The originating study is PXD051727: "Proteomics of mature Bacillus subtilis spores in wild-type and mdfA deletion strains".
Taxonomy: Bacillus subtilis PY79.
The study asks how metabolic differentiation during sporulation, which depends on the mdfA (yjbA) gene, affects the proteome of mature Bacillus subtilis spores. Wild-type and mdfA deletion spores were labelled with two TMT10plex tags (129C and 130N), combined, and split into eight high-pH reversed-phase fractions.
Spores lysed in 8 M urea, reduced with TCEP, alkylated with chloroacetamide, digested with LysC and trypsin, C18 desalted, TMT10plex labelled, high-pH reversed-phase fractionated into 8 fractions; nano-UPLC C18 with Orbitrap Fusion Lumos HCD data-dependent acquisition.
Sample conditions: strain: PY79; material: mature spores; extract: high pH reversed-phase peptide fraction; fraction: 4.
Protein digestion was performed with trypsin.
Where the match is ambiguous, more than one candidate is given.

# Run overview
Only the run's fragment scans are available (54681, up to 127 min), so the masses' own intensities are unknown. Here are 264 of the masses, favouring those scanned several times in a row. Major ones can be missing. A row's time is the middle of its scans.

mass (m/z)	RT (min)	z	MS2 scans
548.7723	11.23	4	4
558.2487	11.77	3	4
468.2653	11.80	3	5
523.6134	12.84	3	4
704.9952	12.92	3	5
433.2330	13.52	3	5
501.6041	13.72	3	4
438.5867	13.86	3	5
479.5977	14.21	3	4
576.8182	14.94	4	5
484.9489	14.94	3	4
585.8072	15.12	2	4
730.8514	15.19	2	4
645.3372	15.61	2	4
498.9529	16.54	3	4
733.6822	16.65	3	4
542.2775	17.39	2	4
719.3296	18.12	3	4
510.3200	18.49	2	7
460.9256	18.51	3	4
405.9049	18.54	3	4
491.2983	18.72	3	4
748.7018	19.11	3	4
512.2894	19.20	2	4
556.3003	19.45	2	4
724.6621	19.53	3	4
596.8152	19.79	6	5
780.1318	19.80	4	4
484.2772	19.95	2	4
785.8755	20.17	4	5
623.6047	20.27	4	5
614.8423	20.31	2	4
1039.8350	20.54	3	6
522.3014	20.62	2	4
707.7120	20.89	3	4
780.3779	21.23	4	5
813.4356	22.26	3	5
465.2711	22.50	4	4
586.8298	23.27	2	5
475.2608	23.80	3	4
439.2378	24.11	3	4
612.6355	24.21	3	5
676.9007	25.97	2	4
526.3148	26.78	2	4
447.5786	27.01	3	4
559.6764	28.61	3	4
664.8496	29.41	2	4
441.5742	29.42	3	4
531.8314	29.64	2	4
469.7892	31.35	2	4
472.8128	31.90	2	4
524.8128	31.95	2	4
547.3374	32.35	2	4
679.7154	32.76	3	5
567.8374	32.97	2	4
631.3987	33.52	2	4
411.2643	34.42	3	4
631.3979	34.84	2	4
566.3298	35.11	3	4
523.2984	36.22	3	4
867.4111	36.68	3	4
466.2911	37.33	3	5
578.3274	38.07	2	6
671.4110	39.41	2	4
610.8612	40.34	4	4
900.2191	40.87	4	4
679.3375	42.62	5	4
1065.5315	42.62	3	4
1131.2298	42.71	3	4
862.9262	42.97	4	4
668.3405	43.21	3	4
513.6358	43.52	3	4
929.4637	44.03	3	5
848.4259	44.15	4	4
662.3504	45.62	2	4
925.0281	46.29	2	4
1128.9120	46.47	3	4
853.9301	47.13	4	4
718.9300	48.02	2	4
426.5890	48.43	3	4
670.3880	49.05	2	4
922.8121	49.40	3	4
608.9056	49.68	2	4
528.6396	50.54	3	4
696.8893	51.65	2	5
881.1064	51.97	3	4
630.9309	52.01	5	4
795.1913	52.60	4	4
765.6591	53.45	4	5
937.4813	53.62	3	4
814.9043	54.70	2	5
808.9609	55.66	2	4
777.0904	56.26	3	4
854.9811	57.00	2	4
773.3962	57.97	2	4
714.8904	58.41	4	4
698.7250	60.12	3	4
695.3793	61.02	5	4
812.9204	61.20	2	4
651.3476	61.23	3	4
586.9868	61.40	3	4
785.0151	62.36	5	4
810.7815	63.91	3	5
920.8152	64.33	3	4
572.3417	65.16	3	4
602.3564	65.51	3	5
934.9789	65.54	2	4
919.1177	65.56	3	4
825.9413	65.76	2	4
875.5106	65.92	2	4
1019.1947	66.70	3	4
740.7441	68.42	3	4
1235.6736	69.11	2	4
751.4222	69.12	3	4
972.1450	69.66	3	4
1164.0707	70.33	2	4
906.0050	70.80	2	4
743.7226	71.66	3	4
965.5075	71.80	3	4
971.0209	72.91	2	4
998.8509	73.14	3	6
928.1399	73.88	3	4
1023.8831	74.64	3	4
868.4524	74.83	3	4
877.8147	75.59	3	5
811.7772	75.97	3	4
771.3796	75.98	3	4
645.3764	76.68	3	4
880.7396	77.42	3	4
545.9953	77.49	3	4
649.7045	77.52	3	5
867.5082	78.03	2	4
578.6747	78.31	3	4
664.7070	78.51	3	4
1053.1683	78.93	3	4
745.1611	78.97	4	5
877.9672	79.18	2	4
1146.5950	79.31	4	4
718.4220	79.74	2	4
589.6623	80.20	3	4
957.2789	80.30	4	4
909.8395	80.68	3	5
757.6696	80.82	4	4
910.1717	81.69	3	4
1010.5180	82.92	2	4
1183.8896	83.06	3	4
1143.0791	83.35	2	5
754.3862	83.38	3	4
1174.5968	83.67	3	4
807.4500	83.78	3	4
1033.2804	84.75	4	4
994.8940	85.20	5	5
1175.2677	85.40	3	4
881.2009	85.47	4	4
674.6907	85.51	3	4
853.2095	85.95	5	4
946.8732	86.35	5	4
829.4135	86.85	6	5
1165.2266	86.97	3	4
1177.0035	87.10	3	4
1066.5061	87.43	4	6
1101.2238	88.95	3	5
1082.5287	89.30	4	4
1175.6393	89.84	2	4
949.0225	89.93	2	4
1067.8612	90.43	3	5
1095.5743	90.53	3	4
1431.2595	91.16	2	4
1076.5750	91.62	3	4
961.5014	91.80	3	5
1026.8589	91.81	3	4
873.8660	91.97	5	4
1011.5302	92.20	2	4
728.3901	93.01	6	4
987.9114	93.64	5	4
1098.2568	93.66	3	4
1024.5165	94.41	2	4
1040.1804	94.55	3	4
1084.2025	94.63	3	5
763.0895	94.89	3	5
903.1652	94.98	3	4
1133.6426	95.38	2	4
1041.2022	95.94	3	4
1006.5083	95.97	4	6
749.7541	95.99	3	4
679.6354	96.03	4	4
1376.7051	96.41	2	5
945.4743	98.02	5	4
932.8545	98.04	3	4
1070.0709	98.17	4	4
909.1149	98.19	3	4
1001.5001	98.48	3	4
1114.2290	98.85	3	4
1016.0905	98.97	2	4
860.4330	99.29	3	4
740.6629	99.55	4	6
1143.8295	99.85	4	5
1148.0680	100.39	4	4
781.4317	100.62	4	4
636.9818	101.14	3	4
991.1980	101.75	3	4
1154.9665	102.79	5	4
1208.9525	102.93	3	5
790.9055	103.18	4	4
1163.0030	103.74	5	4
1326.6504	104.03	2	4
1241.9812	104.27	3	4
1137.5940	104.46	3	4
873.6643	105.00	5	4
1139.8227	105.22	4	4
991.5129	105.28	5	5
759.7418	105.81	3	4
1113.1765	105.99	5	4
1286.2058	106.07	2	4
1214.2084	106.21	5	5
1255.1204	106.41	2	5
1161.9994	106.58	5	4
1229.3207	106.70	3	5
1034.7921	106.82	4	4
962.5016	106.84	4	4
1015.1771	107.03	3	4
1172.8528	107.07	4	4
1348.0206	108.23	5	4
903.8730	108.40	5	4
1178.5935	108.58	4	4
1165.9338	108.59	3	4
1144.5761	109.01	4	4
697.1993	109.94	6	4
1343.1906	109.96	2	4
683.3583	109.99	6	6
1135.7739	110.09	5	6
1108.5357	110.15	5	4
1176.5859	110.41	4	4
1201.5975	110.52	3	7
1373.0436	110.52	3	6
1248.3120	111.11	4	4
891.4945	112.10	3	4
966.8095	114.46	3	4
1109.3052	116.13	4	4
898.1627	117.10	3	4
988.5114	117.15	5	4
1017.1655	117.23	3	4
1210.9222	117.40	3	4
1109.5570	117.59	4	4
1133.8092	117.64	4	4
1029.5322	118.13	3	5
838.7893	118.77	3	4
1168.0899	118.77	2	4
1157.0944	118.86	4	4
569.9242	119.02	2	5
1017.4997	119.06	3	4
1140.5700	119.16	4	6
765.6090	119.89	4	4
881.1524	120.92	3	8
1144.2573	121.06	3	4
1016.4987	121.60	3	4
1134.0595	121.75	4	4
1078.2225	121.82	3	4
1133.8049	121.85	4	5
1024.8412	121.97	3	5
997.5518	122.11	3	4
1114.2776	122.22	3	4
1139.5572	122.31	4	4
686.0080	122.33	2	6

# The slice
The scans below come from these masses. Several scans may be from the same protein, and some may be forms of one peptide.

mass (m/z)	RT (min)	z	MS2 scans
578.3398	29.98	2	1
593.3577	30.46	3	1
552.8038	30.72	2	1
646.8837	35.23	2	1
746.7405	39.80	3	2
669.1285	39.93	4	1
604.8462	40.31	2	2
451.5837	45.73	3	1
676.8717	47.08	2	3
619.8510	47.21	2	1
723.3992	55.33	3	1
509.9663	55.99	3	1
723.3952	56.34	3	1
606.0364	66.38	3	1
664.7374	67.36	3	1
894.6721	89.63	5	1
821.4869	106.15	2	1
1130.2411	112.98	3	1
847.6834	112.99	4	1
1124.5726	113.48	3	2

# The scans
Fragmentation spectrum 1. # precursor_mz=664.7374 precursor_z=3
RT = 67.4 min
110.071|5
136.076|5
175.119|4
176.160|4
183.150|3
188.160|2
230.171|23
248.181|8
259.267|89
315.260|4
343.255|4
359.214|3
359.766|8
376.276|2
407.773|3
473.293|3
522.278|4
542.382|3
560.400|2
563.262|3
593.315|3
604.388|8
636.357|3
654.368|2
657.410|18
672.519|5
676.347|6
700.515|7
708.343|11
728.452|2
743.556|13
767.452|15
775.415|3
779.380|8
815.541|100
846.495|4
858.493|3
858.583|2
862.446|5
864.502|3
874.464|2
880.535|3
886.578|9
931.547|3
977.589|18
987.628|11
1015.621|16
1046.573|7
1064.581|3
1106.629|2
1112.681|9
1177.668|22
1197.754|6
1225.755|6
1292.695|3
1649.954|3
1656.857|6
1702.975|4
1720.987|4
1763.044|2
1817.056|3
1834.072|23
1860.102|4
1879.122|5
ID: [TMT6plex]-LK[TMT6plex]N[Deamidated]AEPIYK[TMT6plex]DL
Match confidence: very strong
Other candidates: n/a
From: Sporulation protein YpeB (ypeB, P38490)
Annotated peaks:
* 815.541 = b3
* 230.171 = whole tag
* 1177.668 = y8
* 977.589 = y6
* 1015.621 = b5
* 767.452 = y4
* 987.628 = a5
* 1112.681 = b6
* 886.578 = b4
* 604.388 = y3
* 700.515 = b2
* 1225.755 = b7
* 672.519 = a2
* 136.076 = Imm-Y
* 343.255 = b1
* 315.260 = a1
* 846.495 = internal PIYK[TMT6plex]D
* 1292.695 = y9
* 473.293 = internal K[TMT6plex]N[Deamidated]
* 636.357 = internal YK[TMT6plex]D
* 880.535 = y5
* 1649.954 = y10
* 858.583 = a4
* 1106.629 = y7

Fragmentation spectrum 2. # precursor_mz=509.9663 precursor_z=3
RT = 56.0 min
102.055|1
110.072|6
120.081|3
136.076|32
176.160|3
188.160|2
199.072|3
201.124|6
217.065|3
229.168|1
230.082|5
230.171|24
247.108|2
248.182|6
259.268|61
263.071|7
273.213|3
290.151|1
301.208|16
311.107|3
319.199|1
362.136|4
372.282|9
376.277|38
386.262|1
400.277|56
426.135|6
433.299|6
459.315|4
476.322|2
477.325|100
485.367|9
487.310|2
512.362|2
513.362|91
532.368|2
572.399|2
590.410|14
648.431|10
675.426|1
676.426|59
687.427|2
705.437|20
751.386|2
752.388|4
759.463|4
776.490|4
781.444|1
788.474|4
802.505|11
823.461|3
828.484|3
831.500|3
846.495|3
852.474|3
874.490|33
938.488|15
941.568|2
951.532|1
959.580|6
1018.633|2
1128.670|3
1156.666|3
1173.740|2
ID: [TMT6plex]-AVIYM[Oxidation]DITK[TMT6plex]
Match confidence: very strong
Other candidates: n/a
From: Sporulation protein YpeB (ypeB, P38490)
Annotated peaks:
* 477.325 = y2
* 513.362 = b3
* 676.426 = b4
* 400.277 = b2
* 376.277 = y1
* 874.490 = b6-CH4SO
* 136.076 = Imm-Y
* 230.171 = whole tag
* 705.437 = y4
* 301.208 = b1
* 938.488 = b6
* 590.410 = y3
* 648.431 = a4
* 372.282 = a2
* 485.367 = a3
* 263.071 = internal M[Oxidation]D
* 426.135 = internal YM[Oxidation]D
* 759.463 = b5-CH4SO
* 459.315 = y2-H2O
* 788.474 = y5-CH4SO
* 273.213 = a1
* 823.461 = b5
* 852.474 = y5
* 311.107 = internal YM[Oxidation]
* 687.427 = y4-H2O
* 572.399 = y3-H2O
* 951.532 = y6-CH4SO

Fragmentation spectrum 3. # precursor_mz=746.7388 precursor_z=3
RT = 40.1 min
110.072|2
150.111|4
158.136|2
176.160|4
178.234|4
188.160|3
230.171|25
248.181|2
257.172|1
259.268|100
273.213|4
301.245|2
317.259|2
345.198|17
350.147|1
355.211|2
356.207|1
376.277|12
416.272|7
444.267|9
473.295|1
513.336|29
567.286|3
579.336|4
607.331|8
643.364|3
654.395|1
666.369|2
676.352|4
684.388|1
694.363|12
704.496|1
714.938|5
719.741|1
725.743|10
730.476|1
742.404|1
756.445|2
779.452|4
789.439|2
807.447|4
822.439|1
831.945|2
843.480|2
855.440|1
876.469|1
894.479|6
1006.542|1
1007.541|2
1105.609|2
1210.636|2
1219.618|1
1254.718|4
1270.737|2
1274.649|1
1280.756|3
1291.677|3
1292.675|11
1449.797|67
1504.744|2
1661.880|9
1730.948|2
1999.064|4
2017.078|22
ID: [TMT6plex]-DVYSISM[Oxidation]K[TMT6plex]DPDHK[TMT6plex]
Match confidence: very strong
Other candidates: n/a
From: Sporulation protein YpeB (ypeB, P38490)
Annotated peaks:
* 1449.797 = b9-CH4SO
* 513.336 = y2
* 230.171 = whole tag
* 345.198 = b1
* 376.277 = y1
* 694.363 = b4
* 444.267 = b2
* 1661.880 = b11-CH4SO
* 607.331 = b3
* 416.272 = a2
* 894.479 = b6
* 807.447 = b5
* 579.336 = a3
* 779.452 = a5
* 676.352 = b4-H2O
* 1730.948 = y11-CH4SO
* 789.439 = b5-H2O
* 110.072 = Imm-H
* 666.369 = a4
* 257.172 = y2++
* 876.469 = b6-H2O
* 822.439 = y5-H2O
* 350.147 = internal PDH

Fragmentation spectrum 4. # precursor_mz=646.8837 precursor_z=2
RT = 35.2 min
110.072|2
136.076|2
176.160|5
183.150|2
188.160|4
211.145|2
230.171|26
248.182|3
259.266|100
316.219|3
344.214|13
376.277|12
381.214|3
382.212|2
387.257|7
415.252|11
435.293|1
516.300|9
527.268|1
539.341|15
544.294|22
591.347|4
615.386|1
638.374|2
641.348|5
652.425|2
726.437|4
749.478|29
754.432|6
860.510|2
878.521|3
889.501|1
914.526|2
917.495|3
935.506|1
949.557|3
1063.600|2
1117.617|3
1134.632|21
ID: [TMT6plex]-NAEPIYK[TMT6plex]
Match confidence: very strong
Other candidates: n/a
From: Sporulation protein YpeB (ypeB, P38490)
Annotated peaks:
* 749.478 = y4
* 230.171 = whole tag
* 544.294 = b3
* 539.341 = y2
* 344.214 = b1
* 376.277 = y1
* 415.252 = b2
* 516.300 = a3
* 387.257 = a2
* 754.432 = b5
* 641.348 = b4
* 726.437 = a5
* 316.219 = a1
* 949.557 = y6
* 878.521 = y5
* 917.495 = b6
* 652.425 = y3
* 638.374 = p-NH3++
* 136.076 = Imm-Y
* 183.150 = internal PI-CO
* 860.510 = y5-H2O
* 211.145 = internal PI
* 527.268 = b3-NH3
* 889.501 = a6

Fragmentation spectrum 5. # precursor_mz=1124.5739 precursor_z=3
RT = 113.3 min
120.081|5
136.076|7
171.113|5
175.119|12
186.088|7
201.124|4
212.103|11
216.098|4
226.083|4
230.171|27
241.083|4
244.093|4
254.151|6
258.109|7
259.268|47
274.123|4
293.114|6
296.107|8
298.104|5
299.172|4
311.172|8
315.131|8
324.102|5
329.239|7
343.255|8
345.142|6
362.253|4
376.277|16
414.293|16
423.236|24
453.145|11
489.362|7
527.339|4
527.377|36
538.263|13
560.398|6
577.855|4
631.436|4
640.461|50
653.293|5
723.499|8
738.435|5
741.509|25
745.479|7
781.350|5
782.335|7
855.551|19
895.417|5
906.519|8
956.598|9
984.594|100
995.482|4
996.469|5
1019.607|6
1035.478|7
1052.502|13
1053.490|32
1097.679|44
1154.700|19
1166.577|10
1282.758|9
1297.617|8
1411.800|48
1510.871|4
ID: [TMT6plex]-LALITNELGQEVLC[Carbamidomethyl]YEMLGTIENDTFR
Match confidence: very strong
Other candidates: n/a
From: Sporulation protein YpeB (ypeB, P38490)
Annotated peaks:
* 984.594 = b7
* 640.461 = b4
* 1411.800 = b11
* 1097.679 = b8
* 527.377 = b3
* 230.171 = whole tag
* 741.509 = b5
* 423.236 = y3
* 1154.700 = b9
* 855.551 = b6
* 414.293 = b2
* 538.263 = y4
* 1052.502 = y9
* 175.119 = y1
* 453.145 = internal C[Carbamidomethyl]YE
* 1282.758 = b10
* 956.598 = a7
* 343.255 = b1
* 723.499 = b5-H2O
* 296.107 = internal C[Carbamidomethyl]Y-CO
* 315.131 = internal GQE
* 186.088 = internal GQ
* 1035.478 = y9-NH3
* 136.076 = Imm-Y
* 258.109 = internal QE
* 345.142 = internal TNE
* 293.114 = internal YE
* 120.081 = Imm-F
* 781.350 = y6
* 324.102 = internal C[Carbamidomethyl]Y
* 171.113 = internal LG
* 244.093 = internal NE
* 995.482 = y8
* 274.123 = internal LC[Carbamidomethyl]
* 226.083 = internal NE-H2O
* 1510.871 = b12
* 299.172 = internal LGQ
* 216.098 = internal TN

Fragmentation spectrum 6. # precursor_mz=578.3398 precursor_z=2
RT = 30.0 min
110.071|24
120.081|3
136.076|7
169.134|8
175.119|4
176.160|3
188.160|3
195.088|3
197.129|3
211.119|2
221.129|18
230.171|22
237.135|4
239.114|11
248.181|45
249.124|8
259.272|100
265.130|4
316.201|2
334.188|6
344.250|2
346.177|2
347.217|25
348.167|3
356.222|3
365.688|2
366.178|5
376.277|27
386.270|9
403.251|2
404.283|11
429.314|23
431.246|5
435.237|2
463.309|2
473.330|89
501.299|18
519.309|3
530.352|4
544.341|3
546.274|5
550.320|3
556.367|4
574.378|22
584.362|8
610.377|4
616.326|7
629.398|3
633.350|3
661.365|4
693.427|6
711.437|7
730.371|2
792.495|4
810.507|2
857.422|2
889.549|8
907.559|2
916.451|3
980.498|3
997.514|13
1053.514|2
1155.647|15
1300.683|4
ID: TFPVHTPK[TMT6plex]
Match confidence: very strong
Other candidates: n/a
From: Large ribosomal subunit protein bL19 (rplS, O31742)
Annotated peaks:
* 473.330 = y2
* 376.277 = y1
* 347.217 = y4-H2O++
* 110.071 = Imm-H
* 574.378 = y3
* 230.171 = whole tag
* 221.129 = a2
* 249.124 = b2
* 889.549 = y6-H2O
* 711.437 = y4
* 334.188 = internal PVH
* 693.427 = y4-H2O
* 556.367 = y3-H2O
* 792.495 = y5-H2O
* 519.309 = y7-NH3++
* 356.222 = y4++
* 120.081 = Imm-F
* 346.177 = b3
* 810.507 = y5
* 907.559 = y6
* 435.237 = internal PVHT

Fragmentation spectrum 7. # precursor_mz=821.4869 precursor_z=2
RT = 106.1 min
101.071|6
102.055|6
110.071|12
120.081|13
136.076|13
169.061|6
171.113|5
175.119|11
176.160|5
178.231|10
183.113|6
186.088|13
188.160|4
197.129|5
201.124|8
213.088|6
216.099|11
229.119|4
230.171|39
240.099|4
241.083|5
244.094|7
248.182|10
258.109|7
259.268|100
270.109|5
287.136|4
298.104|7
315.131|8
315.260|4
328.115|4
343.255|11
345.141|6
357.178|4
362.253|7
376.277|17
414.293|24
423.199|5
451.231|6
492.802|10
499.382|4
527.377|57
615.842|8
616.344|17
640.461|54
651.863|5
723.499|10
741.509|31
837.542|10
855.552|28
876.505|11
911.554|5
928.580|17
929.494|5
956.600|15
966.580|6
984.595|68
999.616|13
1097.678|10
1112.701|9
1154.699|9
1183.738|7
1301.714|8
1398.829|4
Relative to scan 5, the neutral mass is about 1729.74 Da lighter. Recurring here: scan 5's b2, b3, b4, b5, b6, b7, b8 and b9.
ID: [TMT6plex]-LALITNELGQEVL
Match confidence: very strong
Other candidates: n/a
From: Sporulation protein YpeB (ypeB, P38490)
Annotated peaks:
* 984.595 = b7
* 527.377 = b3
* 640.461 = b4
* 230.171 = whole tag
* 741.509 = b5
* 855.552 = b6
* 414.293 = b2
* 956.600 = a7
* 343.255 = b1
* 723.499 = b5-H2O
* 1097.678 = b8
* 837.542 = b6-H2O
* 1154.699 = b9
* 315.131 = internal GQE
* 102.055 = Imm-E
* 966.580 = b7-H2O
* 345.141 = internal TNE
* 101.071 = Imm-Q
* 357.178 = internal NEL
* 499.382 = a3
* 315.260 = a1

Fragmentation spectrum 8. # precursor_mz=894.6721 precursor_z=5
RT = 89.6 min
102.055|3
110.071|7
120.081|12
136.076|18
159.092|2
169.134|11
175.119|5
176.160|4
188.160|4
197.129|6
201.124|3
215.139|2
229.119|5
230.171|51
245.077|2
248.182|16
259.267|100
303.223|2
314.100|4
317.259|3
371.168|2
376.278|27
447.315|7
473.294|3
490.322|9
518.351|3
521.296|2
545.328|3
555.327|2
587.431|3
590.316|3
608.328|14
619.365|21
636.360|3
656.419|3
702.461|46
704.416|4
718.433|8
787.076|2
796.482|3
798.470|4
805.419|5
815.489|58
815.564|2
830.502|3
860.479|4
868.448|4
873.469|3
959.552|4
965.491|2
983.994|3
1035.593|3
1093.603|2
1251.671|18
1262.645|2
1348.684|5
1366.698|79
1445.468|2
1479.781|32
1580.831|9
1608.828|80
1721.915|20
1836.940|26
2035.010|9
ID: [TMT6plex]-K[TMT6plex]N[Deamidated]GFETDDLEIDESAQYDK[TMT6plex]IGVFSYVPVENK[TMT6plex] at M+2
Match confidence: strong
Other candidates: n/a
From: Sporulation protein YpeB (ypeB, P38490)
Annotated peaks:
* 1608.828 = b10
* 1366.698 = b8
* 815.489 = y5
* 230.171 = whole tag
* 702.461 = b2
* 1479.781 = b9
* 376.278 = y1
* 1836.940 = b12
* 619.365 = y3
* 1721.915 = b11
* 136.076 = Imm-Y
* 1251.671 = b7
* 120.081 = Imm-F
* 169.134 = internal VP-CO
* 1580.831 = a10
* 2035.010 = b14-H2O
* 490.322 = y2
* 718.433 = y4
* 197.129 = internal VP
* 1348.684 = b8-H2O
* 229.119 = internal DL
* 636.360 = internal YDK[TMT6plex]
* 473.294 = y2-NH3
* 201.124 = internal DL-CO
* 587.431 = b1
* 1035.593 = b5
* 102.055 = Imm-E
* 245.077 = internal DE

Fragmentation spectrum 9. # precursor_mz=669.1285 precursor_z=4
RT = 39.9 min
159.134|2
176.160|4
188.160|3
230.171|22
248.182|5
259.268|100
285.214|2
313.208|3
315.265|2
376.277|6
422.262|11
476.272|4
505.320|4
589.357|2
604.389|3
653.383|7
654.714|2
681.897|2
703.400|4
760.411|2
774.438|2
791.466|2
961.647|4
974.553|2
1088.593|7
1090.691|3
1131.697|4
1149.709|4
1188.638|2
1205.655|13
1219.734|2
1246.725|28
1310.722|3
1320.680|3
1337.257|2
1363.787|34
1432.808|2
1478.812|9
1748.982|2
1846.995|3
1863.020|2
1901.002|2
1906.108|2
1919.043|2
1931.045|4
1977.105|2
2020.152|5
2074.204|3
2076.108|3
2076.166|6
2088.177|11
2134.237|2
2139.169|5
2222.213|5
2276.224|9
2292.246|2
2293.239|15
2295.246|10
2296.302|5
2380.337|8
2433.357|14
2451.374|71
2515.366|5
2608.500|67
ID: [TMT6plex]-M[Oxidation]YINAK[TMT6plex]DGSEEK[TMT6plex]VEK[TMT6plex]
Match confidence: strong
Other candidates: n/a
From: Sporulation protein YpeB (ypeB, P38490)
Annotated peaks:
* 1363.787 = y8
* 1246.725 = b7-CH4SO
* 230.171 = whole tag
* 1478.812 = y9
* 376.277 = y1
* 505.320 = y2
* 1131.697 = b6-CH4SO
* 476.272 = b2-CH4SO
* 703.400 = b4-CH4SO
* 961.647 = y4
* 604.389 = y3
* 1090.691 = y5
* 1310.722 = b7
* 1337.257 = p++
* 589.357 = b3-CH4SO
* 774.438 = b5-CH4SO
* 2134.237 = y13
* 1219.734 = y6

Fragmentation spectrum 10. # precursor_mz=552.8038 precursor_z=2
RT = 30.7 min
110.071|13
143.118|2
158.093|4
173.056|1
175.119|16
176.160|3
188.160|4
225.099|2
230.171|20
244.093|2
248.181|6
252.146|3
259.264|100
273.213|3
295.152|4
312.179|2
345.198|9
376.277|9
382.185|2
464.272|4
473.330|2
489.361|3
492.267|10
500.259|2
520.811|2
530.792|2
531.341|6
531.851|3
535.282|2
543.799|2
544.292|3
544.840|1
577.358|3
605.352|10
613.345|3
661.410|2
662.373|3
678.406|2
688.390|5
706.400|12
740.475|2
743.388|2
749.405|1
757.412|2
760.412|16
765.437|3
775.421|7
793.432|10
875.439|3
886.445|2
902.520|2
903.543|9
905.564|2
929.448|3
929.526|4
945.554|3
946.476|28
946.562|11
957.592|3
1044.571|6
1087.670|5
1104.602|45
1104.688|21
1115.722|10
ID: [TMT6plex]-DFLTSHR
Match confidence: very strong
Other candidates: n/a
From: Sporulation protein YpeB (ypeB, P38490)
Annotated peaks:
* 1104.602 = p
* 230.171 = whole tag
* 175.119 = y1
* 760.412 = y6
* 110.071 = Imm-H
* 706.400 = b4
* 492.267 = b2
* 793.432 = b5
* 605.352 = b3
* 345.198 = b1
* 775.421 = b5-H2O
* 688.390 = b4-H2O
* 295.152 = y2-NH3
* 464.272 = a2
* 158.093 = y1-NH3
* 544.292 = p-NH3++
* 765.437 = a5
* 577.358 = a3
* 613.345 = y5
* 382.185 = y3-NH3
* 312.179 = y2
* 500.259 = y4
* 543.799 = p-H2O++
* 678.406 = a4
* 743.388 = y6-NH3

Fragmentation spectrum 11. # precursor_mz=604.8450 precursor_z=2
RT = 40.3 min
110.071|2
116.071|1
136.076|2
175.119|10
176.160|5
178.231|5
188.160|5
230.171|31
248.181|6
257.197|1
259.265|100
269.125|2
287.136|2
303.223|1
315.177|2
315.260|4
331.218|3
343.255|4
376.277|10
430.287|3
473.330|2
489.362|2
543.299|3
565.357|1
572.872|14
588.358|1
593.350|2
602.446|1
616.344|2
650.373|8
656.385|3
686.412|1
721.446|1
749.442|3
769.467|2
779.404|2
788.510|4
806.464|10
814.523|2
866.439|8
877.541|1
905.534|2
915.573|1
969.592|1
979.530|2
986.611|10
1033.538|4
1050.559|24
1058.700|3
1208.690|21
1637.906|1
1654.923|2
ID: [TMT6plex]-ISYGVGVER
Match confidence: very strong
Other candidates: n/a
From: Large ribosomal subunit protein bL19 (rplS, O31742)
Annotated peaks:
* 230.171 = whole tag
* 1208.690 = p
* 175.119 = y1
* 806.464 = b6
* 650.373 = b4
* 866.439 = y8
* 315.260 = a1
* 343.255 = b1
* 430.287 = b2
* 749.442 = b5
* 905.534 = b7
* 593.350 = b3
* 287.136 = y2-NH3
* 136.076 = Imm-Y
* 616.344 = y6
* 779.404 = y7
* 721.446 = a5
* 877.541 = a7
* 565.357 = a3

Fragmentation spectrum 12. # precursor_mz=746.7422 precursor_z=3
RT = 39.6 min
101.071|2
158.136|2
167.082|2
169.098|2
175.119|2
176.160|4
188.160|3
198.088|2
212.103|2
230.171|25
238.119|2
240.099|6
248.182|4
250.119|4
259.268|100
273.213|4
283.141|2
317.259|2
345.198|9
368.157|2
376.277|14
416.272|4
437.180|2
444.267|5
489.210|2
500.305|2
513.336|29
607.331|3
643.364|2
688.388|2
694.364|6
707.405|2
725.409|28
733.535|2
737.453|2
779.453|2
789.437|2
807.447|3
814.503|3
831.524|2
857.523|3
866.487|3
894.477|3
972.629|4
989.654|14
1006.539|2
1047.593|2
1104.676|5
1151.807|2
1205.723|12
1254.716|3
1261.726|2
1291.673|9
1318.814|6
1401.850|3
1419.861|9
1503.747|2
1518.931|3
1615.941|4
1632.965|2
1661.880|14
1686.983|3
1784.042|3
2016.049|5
The same precursor as scan 3. Recurring here: that scan's b1, b2, b3, b4, b5, b6, y1 and y2.
ID: [TMT6plex]-DVYSISM[Oxidation]K[TMT6plex]DPDHK[TMT6plex]
Match confidence: very strong
Other candidates: n/a
From: Sporulation protein YpeB (ypeB, P38490)
Annotated peaks:
* 513.336 = y2
* 725.409 = y4
* 230.171 = whole tag
* 376.277 = y1
* 1661.880 = b11-CH4SO
* 345.198 = b1
* 694.364 = b4
* 444.267 = b2
* 416.272 = a2
* 607.331 = b3
* 866.487 = a6
* 894.477 = b6
* 807.447 = b5
* 707.405 = y4-H2O
* 779.453 = a5
* 789.437 = b5-H2O

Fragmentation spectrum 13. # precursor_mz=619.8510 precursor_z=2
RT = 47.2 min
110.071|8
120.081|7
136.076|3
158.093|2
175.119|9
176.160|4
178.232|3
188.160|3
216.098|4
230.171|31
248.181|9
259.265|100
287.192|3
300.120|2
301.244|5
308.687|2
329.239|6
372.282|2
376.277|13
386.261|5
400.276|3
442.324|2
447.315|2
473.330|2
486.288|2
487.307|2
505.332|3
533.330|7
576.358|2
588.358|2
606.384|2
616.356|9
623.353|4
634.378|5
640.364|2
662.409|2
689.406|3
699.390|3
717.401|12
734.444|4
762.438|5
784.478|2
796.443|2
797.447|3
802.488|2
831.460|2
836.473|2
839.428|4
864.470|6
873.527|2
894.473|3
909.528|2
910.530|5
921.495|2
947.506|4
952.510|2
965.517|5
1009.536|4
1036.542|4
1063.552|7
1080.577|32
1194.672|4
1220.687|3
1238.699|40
ID: [TMT6plex]-GISETFTVR
Match confidence: very strong
Other candidates: n/a
From: Large ribosomal subunit protein bL19 (rplS, O31742)
Annotated peaks:
* 1238.699 = p
* 230.171 = whole tag
* 717.401 = b5
* 616.356 = b4
* 175.119 = y1
* 120.081 = Imm-F
* 864.470 = b6
* 965.517 = b7
* 839.428 = y7
* 947.506 = b7-H2O
* 623.353 = y5
* 287.192 = b1
* 400.276 = b2
* 699.390 = b5-H2O
* 689.406 = a5
* 487.307 = b3
* 836.473 = a6
* 588.358 = a4
* 372.282 = a2
* 158.093 = y1-NH3
* 952.510 = y8

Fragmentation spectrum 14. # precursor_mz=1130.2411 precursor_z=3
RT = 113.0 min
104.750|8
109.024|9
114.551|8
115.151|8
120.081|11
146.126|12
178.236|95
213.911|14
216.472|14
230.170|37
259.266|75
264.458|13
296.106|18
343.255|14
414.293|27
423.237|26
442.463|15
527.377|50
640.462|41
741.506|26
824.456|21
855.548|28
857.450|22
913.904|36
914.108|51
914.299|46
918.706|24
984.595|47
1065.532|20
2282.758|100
ID: [TMT6plex]-LALITNELGQEVLC[Carbamidomethyl]YEM[Oxidation]LGTIENDTFR at M+1
Match confidence: strong
Other candidates: n/a
From: Sporulation protein YpeB (ypeB, P38490)
Annotated peaks:
* 527.377 = b3
* 984.595 = b7
* 640.462 = b4
* 230.170 = whole tag
* 855.548 = b6
* 414.293 = b2
* 741.506 = b5
* 423.237 = y3
* 343.255 = b1
* 120.081 = Imm-F

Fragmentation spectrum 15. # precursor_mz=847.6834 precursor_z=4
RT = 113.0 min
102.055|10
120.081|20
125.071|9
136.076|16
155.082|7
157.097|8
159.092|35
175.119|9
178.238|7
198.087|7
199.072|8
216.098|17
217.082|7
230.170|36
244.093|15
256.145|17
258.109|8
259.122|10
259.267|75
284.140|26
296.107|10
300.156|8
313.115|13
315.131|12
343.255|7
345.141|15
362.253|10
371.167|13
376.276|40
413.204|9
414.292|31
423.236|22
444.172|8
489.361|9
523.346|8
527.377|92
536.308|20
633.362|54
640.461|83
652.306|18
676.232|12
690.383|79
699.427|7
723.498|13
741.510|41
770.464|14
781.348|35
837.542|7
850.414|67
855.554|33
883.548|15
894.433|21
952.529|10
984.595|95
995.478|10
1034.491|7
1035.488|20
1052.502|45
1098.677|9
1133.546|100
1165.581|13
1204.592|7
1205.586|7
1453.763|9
Against scan 5, the neutral mass is about 16.00 Da heavier. Recurring here: scan 5's b5, b6, b7, y1, y3, y6, y8 and y9.
ID: [TMT6plex]-LALITNELGQEVLC[Carbamidomethyl]YEM[Oxidation]LGTIENDTFR
Match confidence: very strong
Other candidates: n/a
From: Sporulation protein YpeB (ypeB, P38490)
Annotated peaks:
* 984.595 = b7
* 527.377 = b3
* 640.461 = b4
* 1052.502 = y9
* 741.510 = b5
* 230.170 = whole tag
* 781.348 = y6
* 855.554 = b6
* 414.292 = b2
* 423.236 = y3
* 894.433 = y7
* 120.081 = Imm-F
* 652.306 = y5
* 216.098 = internal TN
* 136.076 = Imm-Y
* 345.141 = internal TNE
* 244.093 = internal NE
* 723.498 = b5-H2O
* 1165.581 = y10
* 315.131 = internal GQE
* 995.478 = y8
* 102.055 = Imm-E
* 175.119 = y1
* 300.156 = internal ELG
* 258.109 = internal QE
* 199.072 = internal DT-H2O
* 1034.491 = y9-H2O
* 198.087 = internal TN-H2O
* 343.255 = b1
* 837.542 = b6-H2O
* 217.082 = internal DT

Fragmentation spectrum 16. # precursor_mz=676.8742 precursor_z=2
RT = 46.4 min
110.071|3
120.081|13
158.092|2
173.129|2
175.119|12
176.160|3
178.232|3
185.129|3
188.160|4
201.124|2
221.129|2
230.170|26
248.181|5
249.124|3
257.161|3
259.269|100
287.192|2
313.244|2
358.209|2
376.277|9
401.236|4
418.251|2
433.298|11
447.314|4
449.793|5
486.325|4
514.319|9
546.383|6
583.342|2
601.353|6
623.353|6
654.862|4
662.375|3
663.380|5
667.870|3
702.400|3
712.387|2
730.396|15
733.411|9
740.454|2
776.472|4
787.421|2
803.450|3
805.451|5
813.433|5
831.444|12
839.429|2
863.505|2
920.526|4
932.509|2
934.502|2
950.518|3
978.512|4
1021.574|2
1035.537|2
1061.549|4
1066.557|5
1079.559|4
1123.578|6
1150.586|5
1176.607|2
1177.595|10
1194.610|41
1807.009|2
Relative to scan 13, this peptide measures about 114.05 Da heavier. Shared peaks include scan 13's b1, y1, y5 and y7. Shifted by that mass: that scan's b2 to 514.319 (b4 here), b3 to 601.353 (b5 here), b4 to 730.396 (b6 here), b5 to 831.444 (b7 here), b6 to 978.512 (b8 here).
ID: [TMT6plex]-GGGISETFTVR
Match confidence: very strong
Other candidates: n/a
From: Large ribosomal subunit protein bL19 (rplS, O31742)
Annotated peaks:
* 230.170 = whole tag
* 730.396 = b6
* 120.081 = Imm-F
* 831.444 = b7
* 175.119 = y1
* 514.319 = b4
* 623.353 = y5
* 601.353 = b5
* 813.433 = b7-H2O
* 1066.557 = y10
* 978.512 = b8
* 1079.559 = b9
* 1061.549 = b9-H2O
* 486.325 = a4
* 401.236 = b3
* 803.450 = a7
* 702.400 = a6
* 950.518 = a8
* 257.161 = y2-NH3
* 667.870 = p-H2O++
* 712.387 = b6-H2O
* 158.092 = y1-NH3
* 839.429 = y7
* 287.192 = b1
* 934.502 = y8-H2O
* 583.342 = b5-H2O
* 358.209 = y3-NH3

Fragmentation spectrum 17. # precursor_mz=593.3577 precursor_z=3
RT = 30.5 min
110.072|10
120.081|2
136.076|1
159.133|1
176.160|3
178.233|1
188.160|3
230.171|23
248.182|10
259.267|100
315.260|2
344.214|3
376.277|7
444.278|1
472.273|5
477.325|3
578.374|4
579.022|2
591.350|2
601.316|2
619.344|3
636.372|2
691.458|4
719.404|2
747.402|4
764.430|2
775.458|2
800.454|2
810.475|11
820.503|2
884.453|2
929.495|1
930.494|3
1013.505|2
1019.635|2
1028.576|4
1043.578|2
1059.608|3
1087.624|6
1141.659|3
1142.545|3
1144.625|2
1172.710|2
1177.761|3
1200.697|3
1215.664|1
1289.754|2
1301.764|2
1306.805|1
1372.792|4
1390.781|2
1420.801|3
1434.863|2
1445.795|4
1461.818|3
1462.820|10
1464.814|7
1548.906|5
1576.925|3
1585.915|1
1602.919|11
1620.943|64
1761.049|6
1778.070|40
ID: [TMT6plex]-NQEK[TMT6plex]ELTTK[TMT6plex]
Match confidence: strong
Other candidates: n/a
From: Glycerol-3-phosphate transporter (glpT, P37948)
Annotated peaks:
* 1778.070 = p
* 230.171 = whole tag
* 376.277 = y1
* 1087.624 = b5
* 472.273 = b2
* 578.374 = y3
* 691.458 = y4
* 344.214 = b1
* 1200.697 = b6
* 477.325 = y2
* 1177.761 = y6
* 1301.764 = b7
* 1172.710 = a6
* 820.503 = y5
* 601.316 = b3
* 1434.863 = y8
* 444.278 = a2
* 1306.805 = y7

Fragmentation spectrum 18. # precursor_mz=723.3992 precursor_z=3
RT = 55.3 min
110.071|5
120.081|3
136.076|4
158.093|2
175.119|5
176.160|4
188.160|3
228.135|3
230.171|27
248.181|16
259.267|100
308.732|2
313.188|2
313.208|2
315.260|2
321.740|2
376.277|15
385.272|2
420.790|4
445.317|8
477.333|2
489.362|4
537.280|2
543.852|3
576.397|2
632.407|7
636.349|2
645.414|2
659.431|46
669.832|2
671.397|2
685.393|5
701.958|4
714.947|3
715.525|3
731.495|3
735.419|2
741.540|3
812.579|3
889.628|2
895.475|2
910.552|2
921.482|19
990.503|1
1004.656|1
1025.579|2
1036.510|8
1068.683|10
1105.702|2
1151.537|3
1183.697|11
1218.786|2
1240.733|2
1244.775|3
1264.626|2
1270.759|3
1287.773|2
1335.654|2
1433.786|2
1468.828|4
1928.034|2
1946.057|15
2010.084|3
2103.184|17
ID: [TMT6plex]-M[Oxidation]K[TMT6plex]VALDDGEVVGFSAR
Match confidence: strong
Other candidates: n/a
From: Sporulation protein YpeB (ypeB, P38490)
Annotated peaks:
* 230.171 = whole tag
* 921.482 = y9
* 1068.683 = b6-CH4SO
* 1036.510 = y10
* 175.119 = y1
* 1151.537 = y11
* 120.081 = Imm-F
* 636.349 = y6
* 1240.733 = b8-CH4SO
* 1433.786 = b9
* 1335.654 = y13
* 158.093 = y1-NH3
* 537.280 = y5
* 735.419 = y7
* 1264.626 = y12

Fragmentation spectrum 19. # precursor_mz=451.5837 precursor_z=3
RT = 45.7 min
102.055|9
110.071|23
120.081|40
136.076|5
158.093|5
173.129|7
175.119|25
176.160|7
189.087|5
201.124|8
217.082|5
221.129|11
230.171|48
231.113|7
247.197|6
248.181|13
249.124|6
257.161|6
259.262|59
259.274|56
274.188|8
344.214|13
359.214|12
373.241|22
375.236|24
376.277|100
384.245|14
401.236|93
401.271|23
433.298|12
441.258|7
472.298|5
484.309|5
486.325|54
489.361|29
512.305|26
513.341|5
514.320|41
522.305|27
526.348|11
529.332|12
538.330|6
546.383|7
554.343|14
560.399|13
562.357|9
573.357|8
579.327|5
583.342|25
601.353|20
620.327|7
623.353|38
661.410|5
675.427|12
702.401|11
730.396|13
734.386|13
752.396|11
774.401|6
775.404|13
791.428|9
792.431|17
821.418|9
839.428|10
Same neutral mass as scan 16, at another charge. Recurring here: that scan's b3, b4, b5, b6, y1, y5 and y7.
ID: [TMT6plex]-GGGISETFTVR
Match confidence: very strong
Other candidates: n/a
From: Large ribosomal subunit protein bL19 (rplS, O31742)
Annotated peaks:
* 401.236 = b3
* 486.325 = a4
* 230.171 = whole tag
* 514.320 = b4
* 120.081 = Imm-F
* 623.353 = y5
* 522.305 = y4
* 583.342 = b5-H2O
* 175.119 = y1
* 375.236 = y3
* 373.241 = a3
* 601.353 = b5
* 730.396 = b6
* 734.386 = y6-H2O
* 344.214 = b2
* 702.401 = a6
* 752.396 = y6
* 839.428 = y7
* 821.418 = y7-H2O
* 102.055 = Imm-E
* 573.357 = a5
* 274.188 = y2
* 257.161 = y2-NH3
* 158.093 = y1-NH3

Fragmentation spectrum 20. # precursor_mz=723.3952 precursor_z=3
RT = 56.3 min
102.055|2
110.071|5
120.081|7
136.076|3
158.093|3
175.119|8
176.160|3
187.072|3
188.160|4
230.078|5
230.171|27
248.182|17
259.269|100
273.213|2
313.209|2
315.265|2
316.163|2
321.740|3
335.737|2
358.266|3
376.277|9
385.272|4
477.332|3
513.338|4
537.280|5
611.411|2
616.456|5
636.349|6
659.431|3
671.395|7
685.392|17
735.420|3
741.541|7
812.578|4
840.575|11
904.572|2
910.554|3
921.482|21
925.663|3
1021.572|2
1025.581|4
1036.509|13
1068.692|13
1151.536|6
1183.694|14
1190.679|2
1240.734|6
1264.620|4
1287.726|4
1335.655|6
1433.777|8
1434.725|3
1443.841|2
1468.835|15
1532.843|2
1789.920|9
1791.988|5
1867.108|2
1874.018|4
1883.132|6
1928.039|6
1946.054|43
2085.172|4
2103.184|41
The same precursor as scan 18. Shared peaks include that scan's y5, y6, y7, y9, y10, y11, y12 and y13.
ID: [TMT6plex]-M[Oxidation]K[TMT6plex]VALDDGEVVGFSAR
Match confidence: very strong
Other candidates: n/a
From: Sporulation protein YpeB (ypeB, P38490)
Annotated peaks:
* 230.171 = whole tag
* 921.482 = y9
* 1068.692 = b6-CH4SO
* 1036.509 = y10
* 840.575 = b4-CH4SO
* 1433.777 = b9
* 175.119 = y1
* 120.081 = Imm-F
* 1240.734 = b8-CH4SO
* 1335.655 = y13
* 636.349 = y6
* 1151.536 = y11
* 1791.988 = y15
* 537.280 = y5
* 1264.620 = y12
* 1434.725 = y14
* 735.420 = y7
* 158.093 = y1-NH3
* 316.163 = y3-NH3
* 102.055 = Imm-E
* 1532.843 = b10
* 904.572 = b4

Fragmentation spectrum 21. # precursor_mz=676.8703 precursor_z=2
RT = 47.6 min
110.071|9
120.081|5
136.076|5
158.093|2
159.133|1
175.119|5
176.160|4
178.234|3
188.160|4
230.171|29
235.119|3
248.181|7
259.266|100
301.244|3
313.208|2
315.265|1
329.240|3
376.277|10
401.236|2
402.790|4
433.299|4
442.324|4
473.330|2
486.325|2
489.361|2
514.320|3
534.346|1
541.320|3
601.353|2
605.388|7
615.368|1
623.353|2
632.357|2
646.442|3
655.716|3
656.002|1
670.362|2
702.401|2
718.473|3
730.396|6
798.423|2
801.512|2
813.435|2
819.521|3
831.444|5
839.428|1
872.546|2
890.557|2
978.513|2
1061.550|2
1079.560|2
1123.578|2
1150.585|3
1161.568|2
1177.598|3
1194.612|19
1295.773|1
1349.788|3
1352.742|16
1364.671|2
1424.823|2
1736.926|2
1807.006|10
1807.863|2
Same neutral mass as scan 19, in a different charge state, but 2 min later. Recurring here: that scan's b3, b4, b5, b6, y1, y5 and y7.
ID: [TMT6plex]-GGGISETFTVR
Match confidence: strong
Other candidates: n/a
From: Large ribosomal subunit protein bL19 (rplS, O31742)
Annotated peaks:
* 230.171 = whole tag
* 1352.742 = p
* 730.396 = b6
* 831.444 = b7
* 175.119 = y1
* 120.081 = Imm-F
* 514.320 = b4
* 978.513 = b8
* 623.353 = y5
* 813.435 = b7-H2O
* 486.325 = a4
* 601.353 = b5
* 702.401 = a6
* 401.236 = b3
* 1061.550 = b9-H2O
* 158.093 = y1-NH3
* 1079.560 = b9
* 839.428 = y7

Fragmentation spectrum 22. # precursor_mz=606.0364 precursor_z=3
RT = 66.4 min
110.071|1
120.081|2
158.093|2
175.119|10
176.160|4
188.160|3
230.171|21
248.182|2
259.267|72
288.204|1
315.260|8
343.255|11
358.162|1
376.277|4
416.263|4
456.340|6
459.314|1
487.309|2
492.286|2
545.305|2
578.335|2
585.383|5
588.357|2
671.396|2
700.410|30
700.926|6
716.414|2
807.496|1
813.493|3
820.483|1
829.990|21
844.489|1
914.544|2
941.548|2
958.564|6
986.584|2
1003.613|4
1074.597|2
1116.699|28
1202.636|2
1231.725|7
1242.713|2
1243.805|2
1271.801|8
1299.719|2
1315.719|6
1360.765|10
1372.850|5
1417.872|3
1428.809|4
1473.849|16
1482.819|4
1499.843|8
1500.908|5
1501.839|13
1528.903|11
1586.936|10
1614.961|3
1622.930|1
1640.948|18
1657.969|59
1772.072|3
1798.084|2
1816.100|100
ID: [TMT6plex]-LIEDITK[TMT6plex]EQLR
Match confidence: very strong
Other candidates: n/a
From: Large ribosomal subunit protein bL19 (rplS, O31742)
Annotated peaks:
* 1816.100 = p
* 700.410 = b4
* 1116.699 = y7
* 230.171 = whole tag
* 1473.849 = y10
* 343.255 = b1
* 1528.903 = b9
* 175.119 = y1
* 1360.765 = y9
* 1271.801 = b7
* 315.260 = a1
* 1231.725 = y8
* 700.926 = b8++
* 456.340 = b2
* 585.383 = b3
* 1500.908 = a9
* 416.263 = y3
* 1003.613 = y6
* 813.493 = b5
* 1243.805 = a7
* 914.544 = b6
* 158.093 = y1-NH3
* 986.584 = y6-NH3
* 545.305 = y4
* 588.357 = internal TK[TMT6plex]E
* 716.414 = internal TK[TMT6plex]EQ
* 288.204 = y2
* 358.162 = internal IED

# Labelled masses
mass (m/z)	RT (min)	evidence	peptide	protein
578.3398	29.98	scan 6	TFPVHTPK[TMT6plex]	rplS
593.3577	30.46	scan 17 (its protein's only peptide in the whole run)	[TMT6plex]-NQEK[TMT6plex]ELTTK[TMT6plex]	glpT (rests on one peptide)
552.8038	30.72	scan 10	[TMT6plex]-DFLTSHR	ypeB
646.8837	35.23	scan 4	[TMT6plex]-NAEPIYK[TMT6plex]	ypeB
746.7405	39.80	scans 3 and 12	[TMT6plex]-DVYSISM[Oxidation]K[TMT6plex]DPDHK[TMT6plex]	ypeB
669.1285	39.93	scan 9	[TMT6plex]-M[Oxidation]YINAK[TMT6plex]DGSEEK[TMT6plex]VEK[TMT6plex]	ypeB
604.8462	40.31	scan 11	[TMT6plex]-ISYGVGVER	rplS
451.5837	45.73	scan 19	[TMT6plex]-GGGISETFTVR	rplS
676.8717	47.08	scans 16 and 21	[TMT6plex]-GGGISETFTVR	rplS
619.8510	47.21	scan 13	[TMT6plex]-GISETFTVR	rplS
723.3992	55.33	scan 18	[TMT6plex]-M[Oxidation]K[TMT6plex]VALDDGEVVGFSAR	ypeB
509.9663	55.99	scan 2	[TMT6plex]-AVIYM[Oxidation]DITK[TMT6plex]	ypeB
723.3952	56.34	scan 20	[TMT6plex]-M[Oxidation]K[TMT6plex]VALDDGEVVGFSAR	ypeB
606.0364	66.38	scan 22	[TMT6plex]-LIEDITK[TMT6plex]EQLR	rplS
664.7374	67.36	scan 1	[TMT6plex]-LK[TMT6plex]N[Deamidated]AEPIYK[TMT6plex]DL	ypeB
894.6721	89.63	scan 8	[TMT6plex]-K[TMT6plex]N[Deamidated]GFETDDLEIDESAQYDK[TMT6plex]IGVFSYVPVENK[TMT6plex] at M+2	ypeB
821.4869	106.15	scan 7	[TMT6plex]-LALITNELGQEVL	ypeB
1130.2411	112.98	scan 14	[TMT6plex]-LALITNELGQEVLC[Carbamidomethyl]YEM[Oxidation]LGTIENDTFR at M+1	ypeB
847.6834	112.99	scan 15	[TMT6plex]-LALITNELGQEVLC[Carbamidomethyl]YEM[Oxidation]LGTIENDTFR	ypeB
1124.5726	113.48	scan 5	[TMT6plex]-LALITNELGQEVLC[Carbamidomethyl]YEMLGTIENDTFR	ypeB

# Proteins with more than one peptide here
- Scans 1, 2, 3, 4, 5, 7, 8, 9, 10, 12, 14, 15, 18 and 20: 10 peptides of Sporulation protein YpeB (ypeB, P38490). These scans cover residues 252-273, 307-337, 347-369 and 398-450 of its 450 residues.
- Scans 6, 11, 13, 16, 19, 21 and 22: 5 peptides of Large ribosomal subunit protein bL19 (rplS, O31742). These scans cover residues 4-14, 52-62 and 64-80 of its 115 residues.